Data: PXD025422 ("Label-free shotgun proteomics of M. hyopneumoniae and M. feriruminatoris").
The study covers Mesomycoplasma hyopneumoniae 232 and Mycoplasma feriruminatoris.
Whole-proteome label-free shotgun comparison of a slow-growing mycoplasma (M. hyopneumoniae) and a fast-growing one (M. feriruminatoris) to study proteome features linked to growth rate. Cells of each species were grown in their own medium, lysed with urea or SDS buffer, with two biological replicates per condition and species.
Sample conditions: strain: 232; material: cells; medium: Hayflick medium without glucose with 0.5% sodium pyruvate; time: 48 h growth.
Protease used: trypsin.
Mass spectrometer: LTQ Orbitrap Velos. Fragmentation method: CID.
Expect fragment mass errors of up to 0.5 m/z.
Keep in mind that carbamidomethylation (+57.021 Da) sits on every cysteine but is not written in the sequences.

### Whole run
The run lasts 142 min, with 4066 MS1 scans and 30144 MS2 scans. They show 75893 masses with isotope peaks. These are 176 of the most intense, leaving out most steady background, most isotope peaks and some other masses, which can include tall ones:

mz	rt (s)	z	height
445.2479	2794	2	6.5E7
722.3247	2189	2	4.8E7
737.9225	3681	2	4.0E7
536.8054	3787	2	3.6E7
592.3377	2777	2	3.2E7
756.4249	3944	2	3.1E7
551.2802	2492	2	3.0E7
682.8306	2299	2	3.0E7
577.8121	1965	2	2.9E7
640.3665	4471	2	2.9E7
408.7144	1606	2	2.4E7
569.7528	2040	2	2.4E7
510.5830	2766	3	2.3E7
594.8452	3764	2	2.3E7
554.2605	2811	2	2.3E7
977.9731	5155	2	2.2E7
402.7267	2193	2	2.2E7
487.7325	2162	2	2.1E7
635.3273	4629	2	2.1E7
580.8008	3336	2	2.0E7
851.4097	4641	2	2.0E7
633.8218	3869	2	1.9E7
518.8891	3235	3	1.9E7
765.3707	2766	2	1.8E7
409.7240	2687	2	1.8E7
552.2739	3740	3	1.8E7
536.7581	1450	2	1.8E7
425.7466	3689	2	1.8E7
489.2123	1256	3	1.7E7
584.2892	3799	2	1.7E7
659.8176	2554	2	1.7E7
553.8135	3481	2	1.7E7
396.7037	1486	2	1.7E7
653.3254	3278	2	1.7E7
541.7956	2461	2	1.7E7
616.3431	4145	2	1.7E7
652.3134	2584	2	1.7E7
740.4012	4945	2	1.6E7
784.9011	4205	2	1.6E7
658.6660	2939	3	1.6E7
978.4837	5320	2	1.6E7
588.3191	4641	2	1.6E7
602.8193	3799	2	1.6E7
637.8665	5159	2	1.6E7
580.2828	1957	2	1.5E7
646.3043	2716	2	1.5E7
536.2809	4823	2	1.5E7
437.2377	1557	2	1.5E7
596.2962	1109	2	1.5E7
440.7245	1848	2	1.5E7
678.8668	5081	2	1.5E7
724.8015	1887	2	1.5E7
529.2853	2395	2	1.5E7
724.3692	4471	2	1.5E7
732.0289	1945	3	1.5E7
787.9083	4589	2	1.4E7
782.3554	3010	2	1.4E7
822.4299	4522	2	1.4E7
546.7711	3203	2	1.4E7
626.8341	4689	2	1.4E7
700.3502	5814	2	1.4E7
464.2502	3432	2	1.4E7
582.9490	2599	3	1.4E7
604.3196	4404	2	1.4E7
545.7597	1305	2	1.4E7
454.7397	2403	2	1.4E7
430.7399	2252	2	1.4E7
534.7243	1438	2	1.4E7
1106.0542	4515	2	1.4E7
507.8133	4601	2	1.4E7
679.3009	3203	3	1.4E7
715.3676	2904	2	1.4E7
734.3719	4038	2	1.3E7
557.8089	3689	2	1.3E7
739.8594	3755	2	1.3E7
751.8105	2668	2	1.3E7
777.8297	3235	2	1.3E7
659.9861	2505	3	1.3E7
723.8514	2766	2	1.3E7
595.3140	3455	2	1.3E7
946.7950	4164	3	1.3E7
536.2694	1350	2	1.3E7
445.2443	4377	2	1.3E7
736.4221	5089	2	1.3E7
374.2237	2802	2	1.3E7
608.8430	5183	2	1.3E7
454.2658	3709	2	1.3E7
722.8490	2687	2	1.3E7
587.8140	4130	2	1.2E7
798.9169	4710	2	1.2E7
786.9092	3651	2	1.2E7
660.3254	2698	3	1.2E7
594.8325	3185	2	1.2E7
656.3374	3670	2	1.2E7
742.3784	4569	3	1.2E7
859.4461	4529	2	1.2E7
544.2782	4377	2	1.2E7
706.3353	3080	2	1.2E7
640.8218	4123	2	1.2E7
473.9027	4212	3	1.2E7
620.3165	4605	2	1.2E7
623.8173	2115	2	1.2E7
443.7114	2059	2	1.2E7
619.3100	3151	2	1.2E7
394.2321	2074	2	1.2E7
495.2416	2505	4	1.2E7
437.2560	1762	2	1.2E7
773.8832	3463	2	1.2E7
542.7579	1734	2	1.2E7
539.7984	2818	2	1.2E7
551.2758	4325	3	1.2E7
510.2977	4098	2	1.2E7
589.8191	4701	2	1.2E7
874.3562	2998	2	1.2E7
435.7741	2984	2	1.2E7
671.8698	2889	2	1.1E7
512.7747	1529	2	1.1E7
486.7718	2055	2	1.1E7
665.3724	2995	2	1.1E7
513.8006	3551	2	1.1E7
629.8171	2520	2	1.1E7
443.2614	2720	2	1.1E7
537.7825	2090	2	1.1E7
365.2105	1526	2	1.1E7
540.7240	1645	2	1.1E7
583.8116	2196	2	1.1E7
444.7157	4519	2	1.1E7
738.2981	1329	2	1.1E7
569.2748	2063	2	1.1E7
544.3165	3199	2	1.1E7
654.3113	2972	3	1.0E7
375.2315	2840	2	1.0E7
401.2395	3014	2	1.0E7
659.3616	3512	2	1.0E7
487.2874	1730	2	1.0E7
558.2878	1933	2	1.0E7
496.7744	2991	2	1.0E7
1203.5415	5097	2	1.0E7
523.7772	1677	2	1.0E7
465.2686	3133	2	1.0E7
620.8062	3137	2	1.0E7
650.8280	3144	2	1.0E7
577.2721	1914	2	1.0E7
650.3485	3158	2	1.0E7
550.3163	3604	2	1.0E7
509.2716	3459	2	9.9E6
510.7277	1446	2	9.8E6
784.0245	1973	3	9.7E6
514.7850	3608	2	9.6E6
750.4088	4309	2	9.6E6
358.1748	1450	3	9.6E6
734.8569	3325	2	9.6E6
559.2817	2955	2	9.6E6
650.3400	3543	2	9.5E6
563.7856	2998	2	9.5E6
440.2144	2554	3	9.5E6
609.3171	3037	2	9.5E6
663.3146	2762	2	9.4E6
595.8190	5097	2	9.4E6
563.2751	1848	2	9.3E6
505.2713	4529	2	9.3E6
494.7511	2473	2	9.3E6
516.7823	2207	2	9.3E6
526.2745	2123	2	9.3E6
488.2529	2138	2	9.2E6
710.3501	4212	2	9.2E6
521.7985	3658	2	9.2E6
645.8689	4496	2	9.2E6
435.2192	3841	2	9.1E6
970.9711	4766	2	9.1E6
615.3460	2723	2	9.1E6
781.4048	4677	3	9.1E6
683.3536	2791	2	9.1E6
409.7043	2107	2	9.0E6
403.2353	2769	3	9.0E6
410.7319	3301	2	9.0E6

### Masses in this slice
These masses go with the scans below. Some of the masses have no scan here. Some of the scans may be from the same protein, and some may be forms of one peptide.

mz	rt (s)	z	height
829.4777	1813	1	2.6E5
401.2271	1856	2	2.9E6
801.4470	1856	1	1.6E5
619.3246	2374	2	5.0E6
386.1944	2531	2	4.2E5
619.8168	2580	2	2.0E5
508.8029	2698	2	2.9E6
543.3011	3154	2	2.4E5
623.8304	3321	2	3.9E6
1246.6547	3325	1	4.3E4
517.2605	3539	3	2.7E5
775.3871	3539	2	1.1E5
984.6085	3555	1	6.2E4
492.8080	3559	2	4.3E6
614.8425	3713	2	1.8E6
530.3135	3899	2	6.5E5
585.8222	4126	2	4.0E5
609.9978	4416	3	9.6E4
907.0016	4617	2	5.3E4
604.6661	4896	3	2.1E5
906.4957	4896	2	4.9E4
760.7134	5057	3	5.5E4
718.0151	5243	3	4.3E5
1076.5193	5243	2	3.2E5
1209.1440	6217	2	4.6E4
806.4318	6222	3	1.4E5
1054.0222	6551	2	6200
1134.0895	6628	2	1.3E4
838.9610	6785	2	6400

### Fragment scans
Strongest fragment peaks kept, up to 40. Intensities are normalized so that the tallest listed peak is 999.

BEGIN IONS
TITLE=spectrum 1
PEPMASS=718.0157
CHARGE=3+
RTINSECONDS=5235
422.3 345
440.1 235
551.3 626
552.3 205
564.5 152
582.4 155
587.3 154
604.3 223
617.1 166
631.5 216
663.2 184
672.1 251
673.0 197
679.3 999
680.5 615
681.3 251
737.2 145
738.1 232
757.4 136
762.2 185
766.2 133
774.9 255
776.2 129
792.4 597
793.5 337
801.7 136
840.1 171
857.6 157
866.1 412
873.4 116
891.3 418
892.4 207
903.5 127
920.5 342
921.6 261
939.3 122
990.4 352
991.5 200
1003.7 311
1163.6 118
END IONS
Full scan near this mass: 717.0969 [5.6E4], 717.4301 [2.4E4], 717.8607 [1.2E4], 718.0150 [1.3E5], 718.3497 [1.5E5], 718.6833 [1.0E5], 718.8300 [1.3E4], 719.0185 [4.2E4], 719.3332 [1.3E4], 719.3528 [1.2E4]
Peak assignments:
y3+ +FQK 422.3
y4+ +E 551.3
y5+ +Q 679.3
y6+ +I 792.4
y7+ +Q 920.5
y10++ +VNQ 631.5
y13++ +SAE 774.9
b5+ 604.3
b7+ +SA 762.2
b8+ +E 891.3
b9+ +V 990.4
b11++ +NQ 617.1
b13++ +QI 737.2
b14++ +Q 801.7
b15++ +E 866.1
b16++ +F 939.3
b17++ +Q 1003.7
y7-NH3+ 903.5
b4-NH3+ 440.1
b8-H2O+ 873.4
a6+ 663.2
y4+ 13C 552.3
y6+ 13C 793.5
b8+ 13C 892.4
b9+ 13C 991.5
Ranking:
#1 QNVDFSAEVNQQIQEFQK: 0.99
Source protein: Elongation factor Ts (tsf, Q601Z2, Mesomycoplasma hyopneumoniae)

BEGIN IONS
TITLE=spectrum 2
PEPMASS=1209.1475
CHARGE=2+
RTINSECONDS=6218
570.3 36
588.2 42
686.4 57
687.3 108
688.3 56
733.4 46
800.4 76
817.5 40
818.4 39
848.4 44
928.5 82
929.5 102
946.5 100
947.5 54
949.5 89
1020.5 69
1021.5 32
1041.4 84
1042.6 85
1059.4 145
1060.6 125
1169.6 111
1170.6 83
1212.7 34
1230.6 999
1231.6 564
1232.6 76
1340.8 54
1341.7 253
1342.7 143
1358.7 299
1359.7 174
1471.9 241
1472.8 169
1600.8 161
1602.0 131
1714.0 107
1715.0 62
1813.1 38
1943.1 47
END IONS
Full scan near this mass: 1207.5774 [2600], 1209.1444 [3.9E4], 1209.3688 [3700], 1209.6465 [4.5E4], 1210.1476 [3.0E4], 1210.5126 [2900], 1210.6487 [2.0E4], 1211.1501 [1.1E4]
Peak assignments:
y7+ 733.4
y8+ +D 848.4
y9+ +T 949.5
y10+ +A 1020.5
y12+ +PL 1230.6
y13+ +Q 1358.7
y14+ +L 1471.9
y15+ +E 1600.8
y16+ +L 1714.0
y17+ +V 1813.1
b7+ 817.5
b8+ +E 946.5
b9+ +L 1059.4
y12-H2O+ 1212.7
y13-H2O+ 1340.8
y13-NH3+ 1341.7
y18-NH3+ 1943.1
b5-NH3+ 588.2
b6-H2O+ 686.4
b6-NH3+ 687.3
b7-NH3+ 800.4
b8-H2O+ 928.5
b8-NH3+ 929.5
b9-H2O+ 1041.4
b9-NH3+ 1042.6
b10-H2O+ 1169.6
b6-NH3+ 13C 688.3
b8+ 13C 947.5
y10+ 13C 1021.5
y12+ 13C 1231.6
y13-NH3+ 13C 1342.7
y13+ 13C 1359.7
y14+ 13C 1472.8
y15+ 13C 1602.0
y16+ 13C 1715.0
Ranking:
#1 QLSEFVLELQPLATDSAVTVEK: 0.90
Source protein: Elongation factor Ts (tsf, Q601Z2, Mesomycoplasma hyopneumoniae)

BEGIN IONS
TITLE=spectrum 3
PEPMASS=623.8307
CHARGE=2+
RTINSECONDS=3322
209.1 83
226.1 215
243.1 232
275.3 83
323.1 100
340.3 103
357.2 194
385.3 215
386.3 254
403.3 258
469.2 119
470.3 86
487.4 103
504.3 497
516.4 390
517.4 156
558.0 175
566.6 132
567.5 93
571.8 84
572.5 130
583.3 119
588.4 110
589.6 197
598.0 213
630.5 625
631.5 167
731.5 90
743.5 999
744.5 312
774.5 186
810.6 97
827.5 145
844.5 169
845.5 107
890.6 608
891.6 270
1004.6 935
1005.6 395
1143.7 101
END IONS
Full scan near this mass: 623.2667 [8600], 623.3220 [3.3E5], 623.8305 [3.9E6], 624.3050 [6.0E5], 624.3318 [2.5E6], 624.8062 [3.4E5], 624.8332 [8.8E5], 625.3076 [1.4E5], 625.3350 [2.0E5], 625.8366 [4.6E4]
Peak assignments:
y2+ +QK 275.3
y3+ +Q 403.3
y4+ +L 516.4
y5+ +N 630.5
y6+ +I 743.5
y7+ +F 890.6
y8+ +N 1004.6
b2+ +NQ 243.1
b3+ +N 357.2
b4+ +F 504.3
b6+ +IN 731.5
b7+ +L 844.5
y3-H2O+ 385.3
y3-NH3+ 386.3
b2-NH3+ 226.1
b3-NH3+ 340.3
b4-NH3+ 487.4
b7-NH3+ 827.5
y4+ 13C 517.4
y5+ 13C 631.5
y6+ 13C 744.5
b7+ 13C 845.5
y7+ 13C 891.6
y8+ 13C 1005.6
Ranking:
#1 NQNFINLQQK: 0.99
Source protein: Elongation factor Ts (tsf, Q601Z2, Mesomycoplasma hyopneumoniae)

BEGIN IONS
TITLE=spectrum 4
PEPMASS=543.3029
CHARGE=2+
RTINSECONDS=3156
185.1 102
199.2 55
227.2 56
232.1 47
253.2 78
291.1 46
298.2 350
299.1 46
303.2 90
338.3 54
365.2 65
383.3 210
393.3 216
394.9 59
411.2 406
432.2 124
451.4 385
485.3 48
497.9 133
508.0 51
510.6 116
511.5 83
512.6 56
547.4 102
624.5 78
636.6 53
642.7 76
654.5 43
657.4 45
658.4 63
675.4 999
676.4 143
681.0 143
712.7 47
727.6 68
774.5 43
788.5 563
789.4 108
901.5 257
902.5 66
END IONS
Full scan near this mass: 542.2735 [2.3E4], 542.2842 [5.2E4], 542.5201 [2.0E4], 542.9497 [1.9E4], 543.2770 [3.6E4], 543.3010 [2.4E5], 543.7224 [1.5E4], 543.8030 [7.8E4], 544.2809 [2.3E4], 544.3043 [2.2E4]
Peak assignments:
y2+ +GR 232.1
y3+ +A 303.2
y4+ +E 432.2
y5+ +D 547.4
y6+ +Q 675.4
y6++ 338.3
y7+ +I 788.5
y7++ 394.9
y8+ +L 901.5
y8++ 451.4
y9++ +L 508.0
b2+ +AL 185.1
b3+ +L 298.2
b4+ +I 411.2
b6+ +QD 654.5
y6-H2O+ 657.4
y6-NH3+ 658.4
b4-H2O+ 393.3
a4+ 383.3
y6+ 13C 676.4
y7+ 13C 789.4
y8+ 13C 902.5
Ranking:
#1 ALLIQDEAGR: 0.99
Source protein: Elongation factor Ts (tsf, Q601Z2, Mesomycoplasma hyopneumoniae)

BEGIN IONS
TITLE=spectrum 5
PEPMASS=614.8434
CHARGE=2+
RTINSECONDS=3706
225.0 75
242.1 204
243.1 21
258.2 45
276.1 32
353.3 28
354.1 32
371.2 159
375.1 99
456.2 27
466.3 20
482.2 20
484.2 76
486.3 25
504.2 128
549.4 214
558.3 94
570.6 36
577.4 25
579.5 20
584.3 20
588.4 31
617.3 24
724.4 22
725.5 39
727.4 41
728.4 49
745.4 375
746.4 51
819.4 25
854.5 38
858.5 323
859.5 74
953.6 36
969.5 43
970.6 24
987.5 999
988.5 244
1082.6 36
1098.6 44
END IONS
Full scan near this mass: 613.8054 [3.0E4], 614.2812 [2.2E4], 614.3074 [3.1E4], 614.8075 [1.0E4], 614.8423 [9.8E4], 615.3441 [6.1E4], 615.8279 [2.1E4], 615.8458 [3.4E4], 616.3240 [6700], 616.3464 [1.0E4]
Peak assignments:
y2+ +EK 276.1
y3+ +V 375.1
y4+ +E 504.2
y5+ +L 617.3
y6+ +Q 745.4
y7+ +I 858.5
y8+ +E 987.5
y9++ +Q 558.3
b2+ +LQ 242.1
b3+ +E 371.2
b4+ +I 484.2
b6+ +QL 725.5
b7+ +E 854.5
b8+ +V 953.6
b9+ +E 1082.6
y2-H2O+ 258.2
y4-H2O+ 486.3
y6-H2O+ 727.4
y6-NH3+ 728.4
y8-H2O+ 969.5
y9-NH3+ 1098.6
y9-H2O++ 549.4
b2-NH3+ 225.0
b3-H2O+ 353.3
b3-NH3+ 354.1
b4-H2O+ 466.3
a4+ 456.2
a5+ 584.3
y6+ 13C 746.4
y7+ 13C 859.5
y8+ 13C 988.5
Ranking:
#1 LQEIQLEVEK: 0.99
Source protein: Elongation factor Ts (tsf, Q601Z2, Mesomycoplasma hyopneumoniae)

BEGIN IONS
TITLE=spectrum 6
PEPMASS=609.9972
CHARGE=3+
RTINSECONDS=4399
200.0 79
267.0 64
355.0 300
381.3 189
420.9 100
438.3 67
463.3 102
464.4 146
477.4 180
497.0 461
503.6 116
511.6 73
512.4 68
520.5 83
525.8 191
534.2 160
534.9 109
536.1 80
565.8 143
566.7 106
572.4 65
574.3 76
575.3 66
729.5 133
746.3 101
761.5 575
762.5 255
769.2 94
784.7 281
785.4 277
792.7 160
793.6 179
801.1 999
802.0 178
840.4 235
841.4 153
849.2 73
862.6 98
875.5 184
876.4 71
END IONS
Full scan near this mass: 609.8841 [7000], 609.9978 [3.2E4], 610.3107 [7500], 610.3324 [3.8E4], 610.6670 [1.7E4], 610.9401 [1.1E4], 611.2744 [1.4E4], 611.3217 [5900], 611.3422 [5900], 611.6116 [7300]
Peak assignments:
y6+ 761.5
y6++ 381.3
y7+ +N 875.5
y7++ 438.3
y10++ +AAL 565.8
y14++ 801.1
y15+++ +I 572.4
b8+ 840.4
b8++ 420.9
b9++ +L 477.4
b10++ +N 534.2
b14++ 784.7
a2+ 200.0
y6+ 13C 762.5
y7+ 13C 876.4
Ranking:
#1 NISM[+15.9949]HVAALNPQYILK: 0.99
Source protein: Elongation factor Ts (tsf, Q601Z2, Mesomycoplasma hyopneumoniae)

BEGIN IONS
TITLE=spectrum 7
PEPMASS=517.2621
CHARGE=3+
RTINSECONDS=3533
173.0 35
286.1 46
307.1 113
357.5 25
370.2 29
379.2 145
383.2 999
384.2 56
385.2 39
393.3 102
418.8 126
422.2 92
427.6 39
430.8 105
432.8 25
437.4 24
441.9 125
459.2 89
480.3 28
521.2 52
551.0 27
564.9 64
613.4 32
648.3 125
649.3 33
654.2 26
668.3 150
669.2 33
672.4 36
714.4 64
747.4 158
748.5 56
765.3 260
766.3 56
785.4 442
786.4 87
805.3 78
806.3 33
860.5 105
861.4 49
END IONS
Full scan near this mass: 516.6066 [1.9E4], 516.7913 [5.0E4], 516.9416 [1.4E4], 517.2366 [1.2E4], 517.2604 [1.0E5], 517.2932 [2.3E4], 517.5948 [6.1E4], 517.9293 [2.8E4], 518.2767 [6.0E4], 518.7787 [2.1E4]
Peak assignments:
y2+ +CK 307.1
y3+ +D 422.2
y4+ +V 521.2
y5+ +F 668.3
y6+ +P 765.3
y6++ 383.2
y7++ +A 418.8
b6+ 714.4
b7+ +A 785.4
b7++ 393.3
b8++ +P 441.9
b10++ +FV 564.9
y6-H2O+ 747.4
b8-H2O++ 432.8
b11-H2O++ 613.4
y5+ 13C 669.2
y6-H2O+ 13C 748.5
y6+ 13C 766.3
b7+ 13C 786.4
Ranking:
#1 LREISDAPFVDCK: 0.99
Source protein: Elongation factor Ts (tsf, Q601Z2, Mesomycoplasma hyopneumoniae)

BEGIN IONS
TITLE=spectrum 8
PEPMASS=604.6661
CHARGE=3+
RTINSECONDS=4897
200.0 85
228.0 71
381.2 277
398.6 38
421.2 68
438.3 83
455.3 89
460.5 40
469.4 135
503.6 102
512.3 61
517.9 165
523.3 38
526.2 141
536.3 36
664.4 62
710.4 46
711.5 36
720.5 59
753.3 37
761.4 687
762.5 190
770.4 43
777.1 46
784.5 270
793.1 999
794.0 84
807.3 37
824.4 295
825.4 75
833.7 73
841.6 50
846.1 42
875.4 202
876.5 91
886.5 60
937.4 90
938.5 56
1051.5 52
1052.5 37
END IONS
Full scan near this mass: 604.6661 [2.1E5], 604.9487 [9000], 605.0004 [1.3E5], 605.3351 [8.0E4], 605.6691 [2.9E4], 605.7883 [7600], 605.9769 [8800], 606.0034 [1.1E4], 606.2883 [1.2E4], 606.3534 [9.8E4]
Against scan 6, this peptide measures about 15.99 Da lighter. Recurring here: scan 6's y6+, y6++, y7+ and y7++. Shifted by that mass, divided by the ion's charge: scan 6's b9++ to 469.4, b10++ to 526.2, b14++ to 777.1, y14++ to 793.1.
Peak assignments:
y4+ 536.3
y5+ +Q 664.4
y6+ +P 761.4
y6++ 381.2
y7+ +N 875.4
y7++ 438.3
y14++ 793.1
b2+ +NI 228.0
b7+ 753.3
b9+ +AL 937.4
b9++ 469.4
b10+ +N 1051.5
b10++ 526.2
b13++ +PQY 720.5
b14++ +I 777.1
b15++ +L 833.7
b8-NH3+ 807.3
a2+ 200.0
b8+ or b15-H2O++ 824.4
y6+ 13C 762.5
y7+ 13C 876.5
b9+ 13C 938.5
b10+ 13C 1052.5
Ranking:
#1 NISMHVAALNPQYILK: 0.99
Source protein: Elongation factor Ts (tsf, Q601Z2, Mesomycoplasma hyopneumoniae)

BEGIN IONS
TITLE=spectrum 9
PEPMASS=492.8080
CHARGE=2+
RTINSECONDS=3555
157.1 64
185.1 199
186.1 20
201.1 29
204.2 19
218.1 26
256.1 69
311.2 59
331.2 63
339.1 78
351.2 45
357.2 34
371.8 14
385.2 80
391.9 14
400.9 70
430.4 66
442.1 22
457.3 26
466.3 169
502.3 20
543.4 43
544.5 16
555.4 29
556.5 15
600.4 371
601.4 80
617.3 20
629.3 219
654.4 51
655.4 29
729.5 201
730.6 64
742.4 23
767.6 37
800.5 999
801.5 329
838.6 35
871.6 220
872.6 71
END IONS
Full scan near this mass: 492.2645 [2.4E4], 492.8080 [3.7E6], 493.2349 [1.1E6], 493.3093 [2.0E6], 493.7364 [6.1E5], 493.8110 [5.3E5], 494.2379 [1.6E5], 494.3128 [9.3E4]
Peak assignments:
y2+ +AK 218.1
y3+ +L 331.2
y4+ +V 430.4
y5+ +L 543.4
y6+ +G 600.4
y7+ +E 729.5
y8+ +A 800.5
y8++ 400.9
y9+ +A 871.6
b2+ +IA 185.1
b3+ +A 256.1
b4+ +E 385.2
b5+ +G 442.1
b6+ +L 555.4
b7+ +V 654.4
b8+ +L 767.6
b9+ +A 838.6
y2-NH3+ 201.1
a4+ 357.2
y5+ 13C 544.5
y6+ 13C 601.4
y7+ 13C 730.6
y8+ 13C 801.5
y9+ 13C 872.6
Ranking:
#1 IAAEGLVLAK: 0.99
Source protein: Elongation factor Ts (tsf, Q601Z2, Mesomycoplasma hyopneumoniae)

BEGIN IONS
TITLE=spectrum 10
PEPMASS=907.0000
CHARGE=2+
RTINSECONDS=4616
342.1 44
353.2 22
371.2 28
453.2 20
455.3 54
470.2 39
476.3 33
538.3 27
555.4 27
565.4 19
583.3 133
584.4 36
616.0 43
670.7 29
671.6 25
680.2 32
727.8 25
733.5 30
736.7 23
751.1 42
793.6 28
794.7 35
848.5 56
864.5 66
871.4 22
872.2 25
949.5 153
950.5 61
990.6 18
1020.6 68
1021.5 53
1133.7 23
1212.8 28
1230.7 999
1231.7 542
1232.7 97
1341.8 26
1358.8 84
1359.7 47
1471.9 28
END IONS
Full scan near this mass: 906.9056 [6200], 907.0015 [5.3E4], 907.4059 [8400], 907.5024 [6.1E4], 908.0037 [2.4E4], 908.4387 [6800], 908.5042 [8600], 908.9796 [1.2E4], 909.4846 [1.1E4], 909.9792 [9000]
Relative to scan 2, this peptide measures about 604.29 Da lighter. Shared peaks include scan 2's y7+, y8+, y9+, y10+, y12+, y13+ and y14+. Moved by the same mass: that scan's b8+ to 342.1 (b3+ here), b9+ to 455.3 (b4+ here).
Peak assignments:
y4+ 476.3
y7+ +SAV 733.5
y8+ +D 848.5
y9+ +T 949.5
y10+ +A 1020.6
y11+ +L 1133.7
y12+ +P 1230.7
y12++ 616.0
y13+ +Q 1358.8
y14+ +L 1471.9
b3+ +VLE 342.1
b4+ +L 455.3
b5+ +Q 583.3
b7+ +PL 793.6
b8+ +A 864.5
y12-H2O+ 1212.8
y13-NH3+ 1341.8
b5-H2O+ 565.4
a5+ 555.4
b5+ 13C 584.4
y9+ 13C 950.5
y10+ 13C 1021.5
y12+ 13C 1231.7
y13+ 13C 1359.7
Ranking:
#1 VLELQPLATDSAVTVEK: 0.99
Source protein: Elongation factor Ts (tsf, Q601Z2, Mesomycoplasma hyopneumoniae)

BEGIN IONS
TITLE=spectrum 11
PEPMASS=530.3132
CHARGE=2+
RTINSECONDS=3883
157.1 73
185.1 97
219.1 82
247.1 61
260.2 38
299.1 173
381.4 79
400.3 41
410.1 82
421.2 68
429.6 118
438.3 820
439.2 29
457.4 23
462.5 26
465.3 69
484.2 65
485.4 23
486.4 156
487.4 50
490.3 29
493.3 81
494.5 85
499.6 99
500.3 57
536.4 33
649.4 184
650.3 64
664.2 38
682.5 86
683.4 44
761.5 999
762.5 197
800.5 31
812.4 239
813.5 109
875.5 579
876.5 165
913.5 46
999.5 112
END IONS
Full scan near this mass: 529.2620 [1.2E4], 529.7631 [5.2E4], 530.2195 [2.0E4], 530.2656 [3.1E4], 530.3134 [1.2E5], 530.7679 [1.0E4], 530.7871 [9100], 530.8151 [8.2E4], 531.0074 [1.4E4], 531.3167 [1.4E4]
Against scan 8, this peptide measures about 752.36 Da lighter. Recurring here: scan 8's y4+, y5+, y6+, y6++, y7+ and y7++. Moved by the same mass: scan 8's b9+ to 185.1 (b2+ here), b10+ to 299.1 (b3+ here).
Peak assignments:
y2+ +LK 260.2
y4+ +YI 536.4
y5+ +Q 664.2
y6+ +P 761.5
y6++ 381.4
y7+ +N 875.5
y7++ 438.3
b2+ +AL 185.1
b3+ +N 299.1
b7+ 800.5
b8+ +L 913.5
a2+ 157.1
y6+ 13C 762.5
y7+ 13C 876.5
Ranking:
#1 ALNPQYILK: 0.99
Source protein: Elongation factor Ts (tsf, Q601Z2, Mesomycoplasma hyopneumoniae)

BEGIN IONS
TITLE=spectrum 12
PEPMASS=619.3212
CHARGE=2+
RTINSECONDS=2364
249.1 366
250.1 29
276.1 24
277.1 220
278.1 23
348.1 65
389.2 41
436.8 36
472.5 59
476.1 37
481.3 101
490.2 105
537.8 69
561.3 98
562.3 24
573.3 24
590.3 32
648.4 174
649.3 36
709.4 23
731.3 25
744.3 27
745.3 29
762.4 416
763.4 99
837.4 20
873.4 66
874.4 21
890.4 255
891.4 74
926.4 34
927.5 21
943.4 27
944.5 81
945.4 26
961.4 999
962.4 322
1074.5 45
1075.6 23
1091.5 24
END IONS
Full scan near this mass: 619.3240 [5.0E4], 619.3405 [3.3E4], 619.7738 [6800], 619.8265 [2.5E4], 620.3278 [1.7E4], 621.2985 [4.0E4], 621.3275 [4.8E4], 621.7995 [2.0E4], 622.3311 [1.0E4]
Peak assignments:
y2+ +EK 276.1
y3+ +L 389.2
y4+ +T 490.2
y5+ +A 561.3
y6+ +S 648.4
y7+ +N 762.4
y8+ +Q 890.4
y9+ +A 961.4
y9++ 481.3
y10++ +L 537.8
b2+ +YL 277.1
b3+ +A 348.1
b4+ +Q 476.1
b5+ +N 590.3
b10+ 1091.5
y7-H2O+ 744.3
y7-NH3+ 745.3
y8-NH3+ 873.4
y9-H2O+ 943.4
b5-NH3+ 573.3
b7-NH3+ 731.3
a2+ 249.1
b9-H2O+ or y9-NH3+ 944.5
y7+ 13C 763.4
y8-NH3+ 13C 874.4
y8+ 13C 891.4
Ranking:
#1 YLAQNSATLEK: 0.90
Source protein: Elongation factor Ts (tsf, Q601Z2, Mesomycoplasma hyopneumoniae)

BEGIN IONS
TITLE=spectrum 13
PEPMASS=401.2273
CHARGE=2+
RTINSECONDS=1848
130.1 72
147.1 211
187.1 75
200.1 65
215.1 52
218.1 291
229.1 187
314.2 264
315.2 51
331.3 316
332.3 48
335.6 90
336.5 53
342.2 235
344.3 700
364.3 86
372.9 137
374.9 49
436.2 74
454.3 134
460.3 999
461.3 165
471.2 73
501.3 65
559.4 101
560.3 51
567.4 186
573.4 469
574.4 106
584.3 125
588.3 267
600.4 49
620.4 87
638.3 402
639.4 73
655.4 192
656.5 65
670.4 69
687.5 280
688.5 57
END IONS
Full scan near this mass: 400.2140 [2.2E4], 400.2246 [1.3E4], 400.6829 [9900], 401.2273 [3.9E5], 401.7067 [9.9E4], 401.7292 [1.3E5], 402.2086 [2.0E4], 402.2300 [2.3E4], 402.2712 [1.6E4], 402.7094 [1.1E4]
Peak assignments:
y1+ +K 147.1
y2+ +A 218.1
y3+ +I 331.3
y4+ +E 460.3
y5+ +L 573.4
y6+ +N 687.5
y6++ 344.3
y7++ +G 372.9
b3+ +GGN 229.1
b4+ +L 342.2
b5+ +E 471.2
b6+ +I 584.3
b7+ +A 655.4
y1-NH3+ 130.1
y2-H2O+ 200.1
y6-NH3+ 670.4
b5-NH3+ 454.3
b6-NH3+ 567.4
b7-NH3+ 638.3
y3-NH3+ or a4+ 314.2
y4+ 13C 461.3
y5+ 13C 574.4
b7-NH3+ 13C 639.4
b7+ 13C 656.5
y6+ 13C 688.5
Ranking:
#1 GGNLEIAK: 0.99
Source protein: Elongation factor Ts (tsf, Q601Z2, Mesomycoplasma hyopneumoniae)

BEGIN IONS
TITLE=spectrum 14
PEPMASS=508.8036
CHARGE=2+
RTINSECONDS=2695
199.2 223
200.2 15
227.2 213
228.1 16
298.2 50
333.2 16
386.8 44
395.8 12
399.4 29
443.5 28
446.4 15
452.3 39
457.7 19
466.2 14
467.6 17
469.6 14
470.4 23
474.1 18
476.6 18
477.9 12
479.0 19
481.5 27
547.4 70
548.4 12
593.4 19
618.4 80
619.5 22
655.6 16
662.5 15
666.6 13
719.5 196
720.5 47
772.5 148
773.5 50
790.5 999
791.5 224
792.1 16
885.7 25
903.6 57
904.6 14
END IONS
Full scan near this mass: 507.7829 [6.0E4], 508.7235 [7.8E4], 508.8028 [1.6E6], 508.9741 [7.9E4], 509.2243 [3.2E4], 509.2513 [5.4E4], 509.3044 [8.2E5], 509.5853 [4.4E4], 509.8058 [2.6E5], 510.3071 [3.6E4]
Peak assignments:
y3+ +GEK 333.2
y5+ +TI 547.4
y6+ +A 618.4
y7+ +T 719.5
y8+ +A 790.5
y9+ +L 903.6
b2+ +IL 227.2
b3+ +A 298.2
b4+ +T 399.4
b5+ +A 470.4
y8-H2O+ 772.5
y8-H2O++ 386.8
y9-H2O+ 885.7
y9-H2O++ 443.5
a2+ 199.2
y5+ 13C 548.4
y6+ 13C 619.5
y7+ 13C 720.5
y8+ 13C 791.5
y9+ 13C 904.6
Ranking:
#1 ILATATIGEK: 0.99
Source protein: Elongation factor Ts (tsf, Q601Z2, Mesomycoplasma hyopneumoniae)

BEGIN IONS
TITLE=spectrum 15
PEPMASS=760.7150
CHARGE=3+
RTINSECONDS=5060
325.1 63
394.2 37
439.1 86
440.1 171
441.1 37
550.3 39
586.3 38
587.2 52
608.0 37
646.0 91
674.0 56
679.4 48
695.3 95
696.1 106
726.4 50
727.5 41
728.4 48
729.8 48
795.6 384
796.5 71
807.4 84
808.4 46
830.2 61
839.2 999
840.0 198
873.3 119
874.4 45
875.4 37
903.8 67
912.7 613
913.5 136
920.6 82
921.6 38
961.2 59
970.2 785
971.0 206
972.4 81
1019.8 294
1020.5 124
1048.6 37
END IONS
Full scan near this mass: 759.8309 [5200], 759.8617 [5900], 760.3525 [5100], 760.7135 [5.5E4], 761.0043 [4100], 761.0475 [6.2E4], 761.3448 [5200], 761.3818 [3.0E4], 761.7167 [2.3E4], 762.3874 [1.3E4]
Relative to scan 1, the neutral mass is about 128.10 Da heavier. Moved by the same mass: scan 1's y3+ to 550.3 (y4+ here), y4+ to 679.4 (y5+ here), y5+ to 807.4 (y6+ here), y6+ to 920.6 (y7+ here), y7+ to 1048.6 (y8+ here).
Peak assignments:
y4+ 550.3
y5+ +E 679.4
y6+ +Q 807.4
y7+ +I 920.6
y8+ +Q 1048.6
y10++ +NQ 646.0
y11++ +V 695.3
y13++ +AE 795.6
y14++ +S 839.2
y15++ +F 912.7
y16++ +D 970.2
y17++ +V 1019.8
b3-NH3+ 325.1
b4-H2O+ 439.1
b4-NH3+ 440.1
b5-H2O+ 586.3
b5-NH3+ 587.2
b8-H2O+ 873.3
b9-H2O+ 972.4
b13-H2O++ 728.4
b4-NH3+ 13C 441.1
y6+ 13C 808.4
y7+ 13C 921.6
Ranking:
#1 QNVDFSAEVNQQIQEFQKK: 0.99
Source protein: Elongation factor Ts (tsf, Q601Z2, Mesomycoplasma hyopneumoniae)

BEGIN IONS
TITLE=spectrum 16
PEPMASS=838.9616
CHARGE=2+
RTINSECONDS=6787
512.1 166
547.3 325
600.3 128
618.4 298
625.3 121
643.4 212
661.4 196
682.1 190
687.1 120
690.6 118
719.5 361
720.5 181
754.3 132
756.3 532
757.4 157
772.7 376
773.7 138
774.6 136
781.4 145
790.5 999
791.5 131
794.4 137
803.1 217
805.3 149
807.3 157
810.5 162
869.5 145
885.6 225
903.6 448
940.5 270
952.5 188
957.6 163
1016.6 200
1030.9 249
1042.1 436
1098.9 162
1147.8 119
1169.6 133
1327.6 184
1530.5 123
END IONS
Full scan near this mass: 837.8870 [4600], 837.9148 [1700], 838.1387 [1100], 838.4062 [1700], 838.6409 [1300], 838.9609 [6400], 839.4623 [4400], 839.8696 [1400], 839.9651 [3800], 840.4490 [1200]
Compared with scan 14, this peptide measures about 660.32 Da heavier. Shared peaks include scan 14's y5+, y6+, y7+, y8+ and y9+.
Peak assignments:
y5+ 547.3
y6+ +A 618.4
y7+ +T 719.5
y8+ +A 790.5
y9+ +L 903.6
y10+ +I 1016.6
y11+ +M 1147.8
b6+ 661.4
y6-H2O+ 600.3
y9-H2O+ 885.6
b6-H2O+ 643.4
b7-H2O+ 756.3
b8-H2O+ 869.5
b9-H2O+ 940.5
y7+ 13C 720.5
b7-H2O+ 13C 757.4
y8+ 13C 791.5
Ranking:
#1 SISELMILATATIGEK: 0.99
Source protein: Elongation factor Ts (tsf, Q601Z2, Mesomycoplasma hyopneumoniae)

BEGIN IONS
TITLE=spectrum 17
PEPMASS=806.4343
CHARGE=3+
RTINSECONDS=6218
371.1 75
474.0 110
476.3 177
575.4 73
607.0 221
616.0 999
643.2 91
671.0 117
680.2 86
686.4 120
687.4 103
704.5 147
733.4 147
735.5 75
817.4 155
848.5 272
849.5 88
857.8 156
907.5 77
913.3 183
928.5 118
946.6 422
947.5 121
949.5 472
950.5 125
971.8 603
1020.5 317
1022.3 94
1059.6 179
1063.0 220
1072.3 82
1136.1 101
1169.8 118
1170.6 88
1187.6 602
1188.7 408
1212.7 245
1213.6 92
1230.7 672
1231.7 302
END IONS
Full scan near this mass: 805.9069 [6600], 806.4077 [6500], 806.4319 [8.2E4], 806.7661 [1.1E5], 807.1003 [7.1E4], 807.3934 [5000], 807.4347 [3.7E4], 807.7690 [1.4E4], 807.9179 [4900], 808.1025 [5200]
The same neutral mass as scan 2, in a different charge state and at about the same time. Shared peaks include that scan's b7+, b8+, b9+, y7+, y9+, y10+ and y12+.
Peak assignments:
y4+ 476.3
y5+ +V 575.4
y7+ +SA 733.4
y9+ +TD 949.5
y10+ +A 1020.5
y12+ +PL 1230.7
y12++ 616.0
y13++ +Q 680.2
y16++ +LEL 857.8
y17++ +V 907.5
b6+ 704.5
b7+ +L 817.4
b8+ +E 946.6
b8++ 474.0
b9+ +L 1059.6
b10+ +Q 1187.6
b11++ +P 643.2
b18++ 971.8
b19++ +T 1022.3
y12-H2O++ 607.0
y13-H2O++ 671.0
b6-H2O+ 686.4
b8-H2O+ 928.5
y8+ or y16-H2O++ 848.5
b21++ or y21-H2O++ 1136.1
b8+ 13C 947.5
y9+ 13C 950.5
b10+ 13C 1188.7
y12+ 13C 1231.7
Ranking:
#1 QLSEFVLELQPLATDSAVTVEK: 0.99
Source protein: Elongation factor Ts (tsf, Q601Z2, Mesomycoplasma hyopneumoniae)

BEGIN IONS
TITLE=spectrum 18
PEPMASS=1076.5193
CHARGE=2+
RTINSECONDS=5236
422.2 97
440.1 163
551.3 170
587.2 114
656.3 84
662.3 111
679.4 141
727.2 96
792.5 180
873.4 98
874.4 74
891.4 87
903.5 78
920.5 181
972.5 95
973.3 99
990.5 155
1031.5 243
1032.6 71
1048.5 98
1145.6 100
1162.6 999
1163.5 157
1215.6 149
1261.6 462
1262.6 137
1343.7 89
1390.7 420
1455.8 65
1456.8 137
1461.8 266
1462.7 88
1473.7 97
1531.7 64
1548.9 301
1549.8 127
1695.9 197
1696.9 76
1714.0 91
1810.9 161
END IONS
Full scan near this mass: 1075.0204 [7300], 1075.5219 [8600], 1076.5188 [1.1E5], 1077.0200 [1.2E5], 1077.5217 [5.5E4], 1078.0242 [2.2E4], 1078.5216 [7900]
Same neutral mass as scan 1, at another charge and at about the same time. The peaks in common include that scan's b8+, b9+, y3+, y4+, y5+, y6+ and y7+.
Peak assignments:
y3+ +FQK 422.2
y4+ +E 551.3
y5+ +Q 679.4
y6+ +I 792.5
y7+ +Q 920.5
y8+ +Q 1048.5
y9+ +N 1162.6
y10+ +V 1261.6
y11+ +E 1390.7
y12+ +A 1461.8
y13+ +S 1548.9
y14+ +F 1695.9
y15+ +D 1810.9
b8+ 891.4
b9+ +V 990.5
b13+ 1473.7
y5-NH3+ 662.3
y7-NH3+ 903.5
y8-NH3+ 1031.5
y9-NH3+ 1145.6
y13-NH3+ 1531.7
b4-NH3+ 440.1
b5-NH3+ 587.2
b8-H2O+ 873.4
b9-H2O+ 972.5
b11-NH3+ 1215.6
b12-NH3+ 1343.7
b13-H2O+ 1455.8
b13-NH3+ 1456.8
y8-NH3+ 13C 1032.6
y9+ 13C 1163.5
y10+ 13C 1262.6
y12+ 13C 1462.7
y13+ 13C 1549.8
y14+ 13C 1696.9
Ranking:
#1 QNVDFSAEVNQQIQEFQK: 0.99
Source protein: Elongation factor Ts (tsf, Q601Z2, Mesomycoplasma hyopneumoniae)

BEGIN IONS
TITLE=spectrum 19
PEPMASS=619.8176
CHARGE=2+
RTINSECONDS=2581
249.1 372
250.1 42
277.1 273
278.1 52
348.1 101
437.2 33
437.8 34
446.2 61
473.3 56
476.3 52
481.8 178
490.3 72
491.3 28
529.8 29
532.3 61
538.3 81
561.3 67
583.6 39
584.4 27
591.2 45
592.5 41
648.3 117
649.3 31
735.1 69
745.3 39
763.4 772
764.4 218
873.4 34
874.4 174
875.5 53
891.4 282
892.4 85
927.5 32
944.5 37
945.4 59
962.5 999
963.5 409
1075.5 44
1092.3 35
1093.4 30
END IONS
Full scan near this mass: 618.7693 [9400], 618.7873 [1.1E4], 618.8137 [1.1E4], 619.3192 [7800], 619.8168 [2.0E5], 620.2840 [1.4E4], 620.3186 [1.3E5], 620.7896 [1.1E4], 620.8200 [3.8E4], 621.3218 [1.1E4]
Relative to scan 12, this peptide measures about 0.99 Da heavier. Shared peaks include scan 12's b2+, b3+, b4+, y4+, y5+ and y6+.
Peak assignments:
y4+ 490.3
y5+ +A 561.3
y6+ +S 648.3
y7+ +N[+0.9840] 763.4
y8+ +Q 891.4
y8++ 446.2
y9+ +A 962.5
y9++ 481.8
y10++ +L 538.3
b2+ +YL 277.1
b3+ +A 348.1
b4+ +Q 476.3
b5+ +N[+0.9840] 591.2
y4-NH3+ 473.3
y7-H2O+ 745.3
y8-H2O+ 873.4
y8-NH3+ 874.4
y9-H2O+ 944.5
a2+ 249.1
y4+ 13C 491.3
y6+ 13C 649.3
y7+ 13C 764.4
y8-NH3+ 13C 875.5
y8+ 13C 892.4
Ranking:
#1 YLAQN[+0.9840]SATLEK: 0.99
Source protein: Elongation factor Ts (tsf, Q601Z2, Mesomycoplasma hyopneumoniae)

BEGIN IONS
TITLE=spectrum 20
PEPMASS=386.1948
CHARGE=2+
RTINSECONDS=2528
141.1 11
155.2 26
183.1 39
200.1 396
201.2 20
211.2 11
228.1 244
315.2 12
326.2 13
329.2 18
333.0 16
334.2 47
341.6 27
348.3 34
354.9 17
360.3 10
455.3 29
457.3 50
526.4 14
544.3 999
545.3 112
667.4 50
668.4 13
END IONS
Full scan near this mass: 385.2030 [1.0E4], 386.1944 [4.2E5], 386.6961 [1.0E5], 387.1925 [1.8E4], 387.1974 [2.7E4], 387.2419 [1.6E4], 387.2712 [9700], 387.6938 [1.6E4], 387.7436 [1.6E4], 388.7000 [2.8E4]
Peak assignments:
y3+ +HVA 326.2
y4+ +M 457.3
y5+ +S 544.3
b2+ +NI 228.1
b3+ +S 315.2
b6++ +MHV 341.6
a2+ 200.1
y5+ 13C 545.3
Ranking:
#1 NISMHVA: 0.99
Source protein: Elongation factor Ts (tsf, Q601Z2, Mesomycoplasma hyopneumoniae)

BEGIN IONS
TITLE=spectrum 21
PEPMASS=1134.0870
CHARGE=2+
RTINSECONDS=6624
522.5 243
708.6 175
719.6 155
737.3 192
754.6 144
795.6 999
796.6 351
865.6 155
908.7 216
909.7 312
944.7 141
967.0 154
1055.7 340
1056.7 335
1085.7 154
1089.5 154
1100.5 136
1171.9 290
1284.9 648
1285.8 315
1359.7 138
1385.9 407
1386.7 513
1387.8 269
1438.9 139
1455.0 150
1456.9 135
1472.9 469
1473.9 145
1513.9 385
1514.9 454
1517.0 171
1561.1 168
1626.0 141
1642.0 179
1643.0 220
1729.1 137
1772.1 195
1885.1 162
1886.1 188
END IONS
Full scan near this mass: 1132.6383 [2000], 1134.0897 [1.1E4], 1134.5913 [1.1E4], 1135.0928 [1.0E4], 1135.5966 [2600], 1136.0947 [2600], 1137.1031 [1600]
Peak assignments: none made
Ranking: not identified

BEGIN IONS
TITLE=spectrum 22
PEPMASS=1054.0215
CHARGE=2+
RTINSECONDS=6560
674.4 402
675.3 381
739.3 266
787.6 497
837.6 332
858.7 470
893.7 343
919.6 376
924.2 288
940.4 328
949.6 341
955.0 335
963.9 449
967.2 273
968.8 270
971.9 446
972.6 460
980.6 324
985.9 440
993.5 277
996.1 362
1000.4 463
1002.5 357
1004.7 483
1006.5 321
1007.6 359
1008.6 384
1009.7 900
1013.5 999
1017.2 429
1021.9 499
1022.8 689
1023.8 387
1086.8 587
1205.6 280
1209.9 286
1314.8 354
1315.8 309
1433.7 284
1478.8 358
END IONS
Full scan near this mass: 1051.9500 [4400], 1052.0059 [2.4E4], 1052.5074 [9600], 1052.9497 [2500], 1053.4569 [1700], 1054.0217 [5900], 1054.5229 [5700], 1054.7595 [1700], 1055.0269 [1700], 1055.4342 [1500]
Peak assignments:
y5+ 674.4
y6+ +I 787.6
y7+ +A 858.7
y8+ +L 971.9
y9+ +D 1086.8
y11+ +DI 1314.8
y12++ +Y 739.3
b13+ 1433.7
a9+ 993.5
y11+ 13C 1315.8
Ranking:
#1 ALENSDYDIDLAINWLNK: 0.90
Source protein: Elongation factor Ts (tsf, Q601Z2, Mesomycoplasma hyopneumoniae)

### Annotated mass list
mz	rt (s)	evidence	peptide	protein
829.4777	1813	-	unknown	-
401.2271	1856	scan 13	GGNLEIAK	tsf
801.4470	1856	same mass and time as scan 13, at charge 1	GGNLEIAK	tsf
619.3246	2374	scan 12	YLAQNSATLEK	tsf
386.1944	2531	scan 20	NISMHVA	tsf
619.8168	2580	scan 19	YLAQN[+0.9840]SATLEK	tsf
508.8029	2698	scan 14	ILATATIGEK	tsf
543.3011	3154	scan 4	ALLIQDEAGR	tsf
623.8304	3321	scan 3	NQNFINLQQK	tsf
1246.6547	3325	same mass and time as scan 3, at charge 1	NQNFINLQQK	tsf
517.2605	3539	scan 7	LREISDAPFVDCK	tsf
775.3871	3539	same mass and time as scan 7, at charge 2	LREISDAPFVDCK	tsf
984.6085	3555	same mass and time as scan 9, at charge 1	IAAEGLVLAK	tsf
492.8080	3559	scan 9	IAAEGLVLAK	tsf
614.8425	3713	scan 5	LQEIQLEVEK	tsf
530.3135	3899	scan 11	ALNPQYILK	tsf
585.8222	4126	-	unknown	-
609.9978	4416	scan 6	NISM[+15.9949]HVAALNPQYILK	tsf
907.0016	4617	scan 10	VLELQPLATDSAVTVEK	tsf
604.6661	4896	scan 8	NISMHVAALNPQYILK	tsf
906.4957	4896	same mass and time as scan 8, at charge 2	NISMHVAALNPQYILK	tsf
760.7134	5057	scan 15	QNVDFSAEVNQQIQEFQKK	tsf
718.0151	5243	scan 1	QNVDFSAEVNQQIQEFQK	tsf
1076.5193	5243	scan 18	QNVDFSAEVNQQIQEFQK	tsf
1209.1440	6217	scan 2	QLSEFVLELQPLATDSAVTVEK	tsf
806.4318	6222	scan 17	QLSEFVLELQPLATDSAVTVEK	tsf
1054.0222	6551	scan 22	ALENSDYDIDLAINWLNK	tsf
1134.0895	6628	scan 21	unknown	-
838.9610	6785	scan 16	SISELMILATATIGEK	tsf

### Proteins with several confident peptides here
- Scans 1, 2, 3, 4, 5, 6, 7, 8, 9, 10, 11, 12, 13, 14, 15, 16, 17, 18, 19, 20 and 22: 17 peptides of Elongation factor Ts (tsf, Q601Z2, Mesomycoplasma hyopneumoniae). These scans cover residues 13-25, 27-44, 57-66, 87-96, 112-137, 172-195, 203-212, 240-272 and 285-303 of its 303 residues.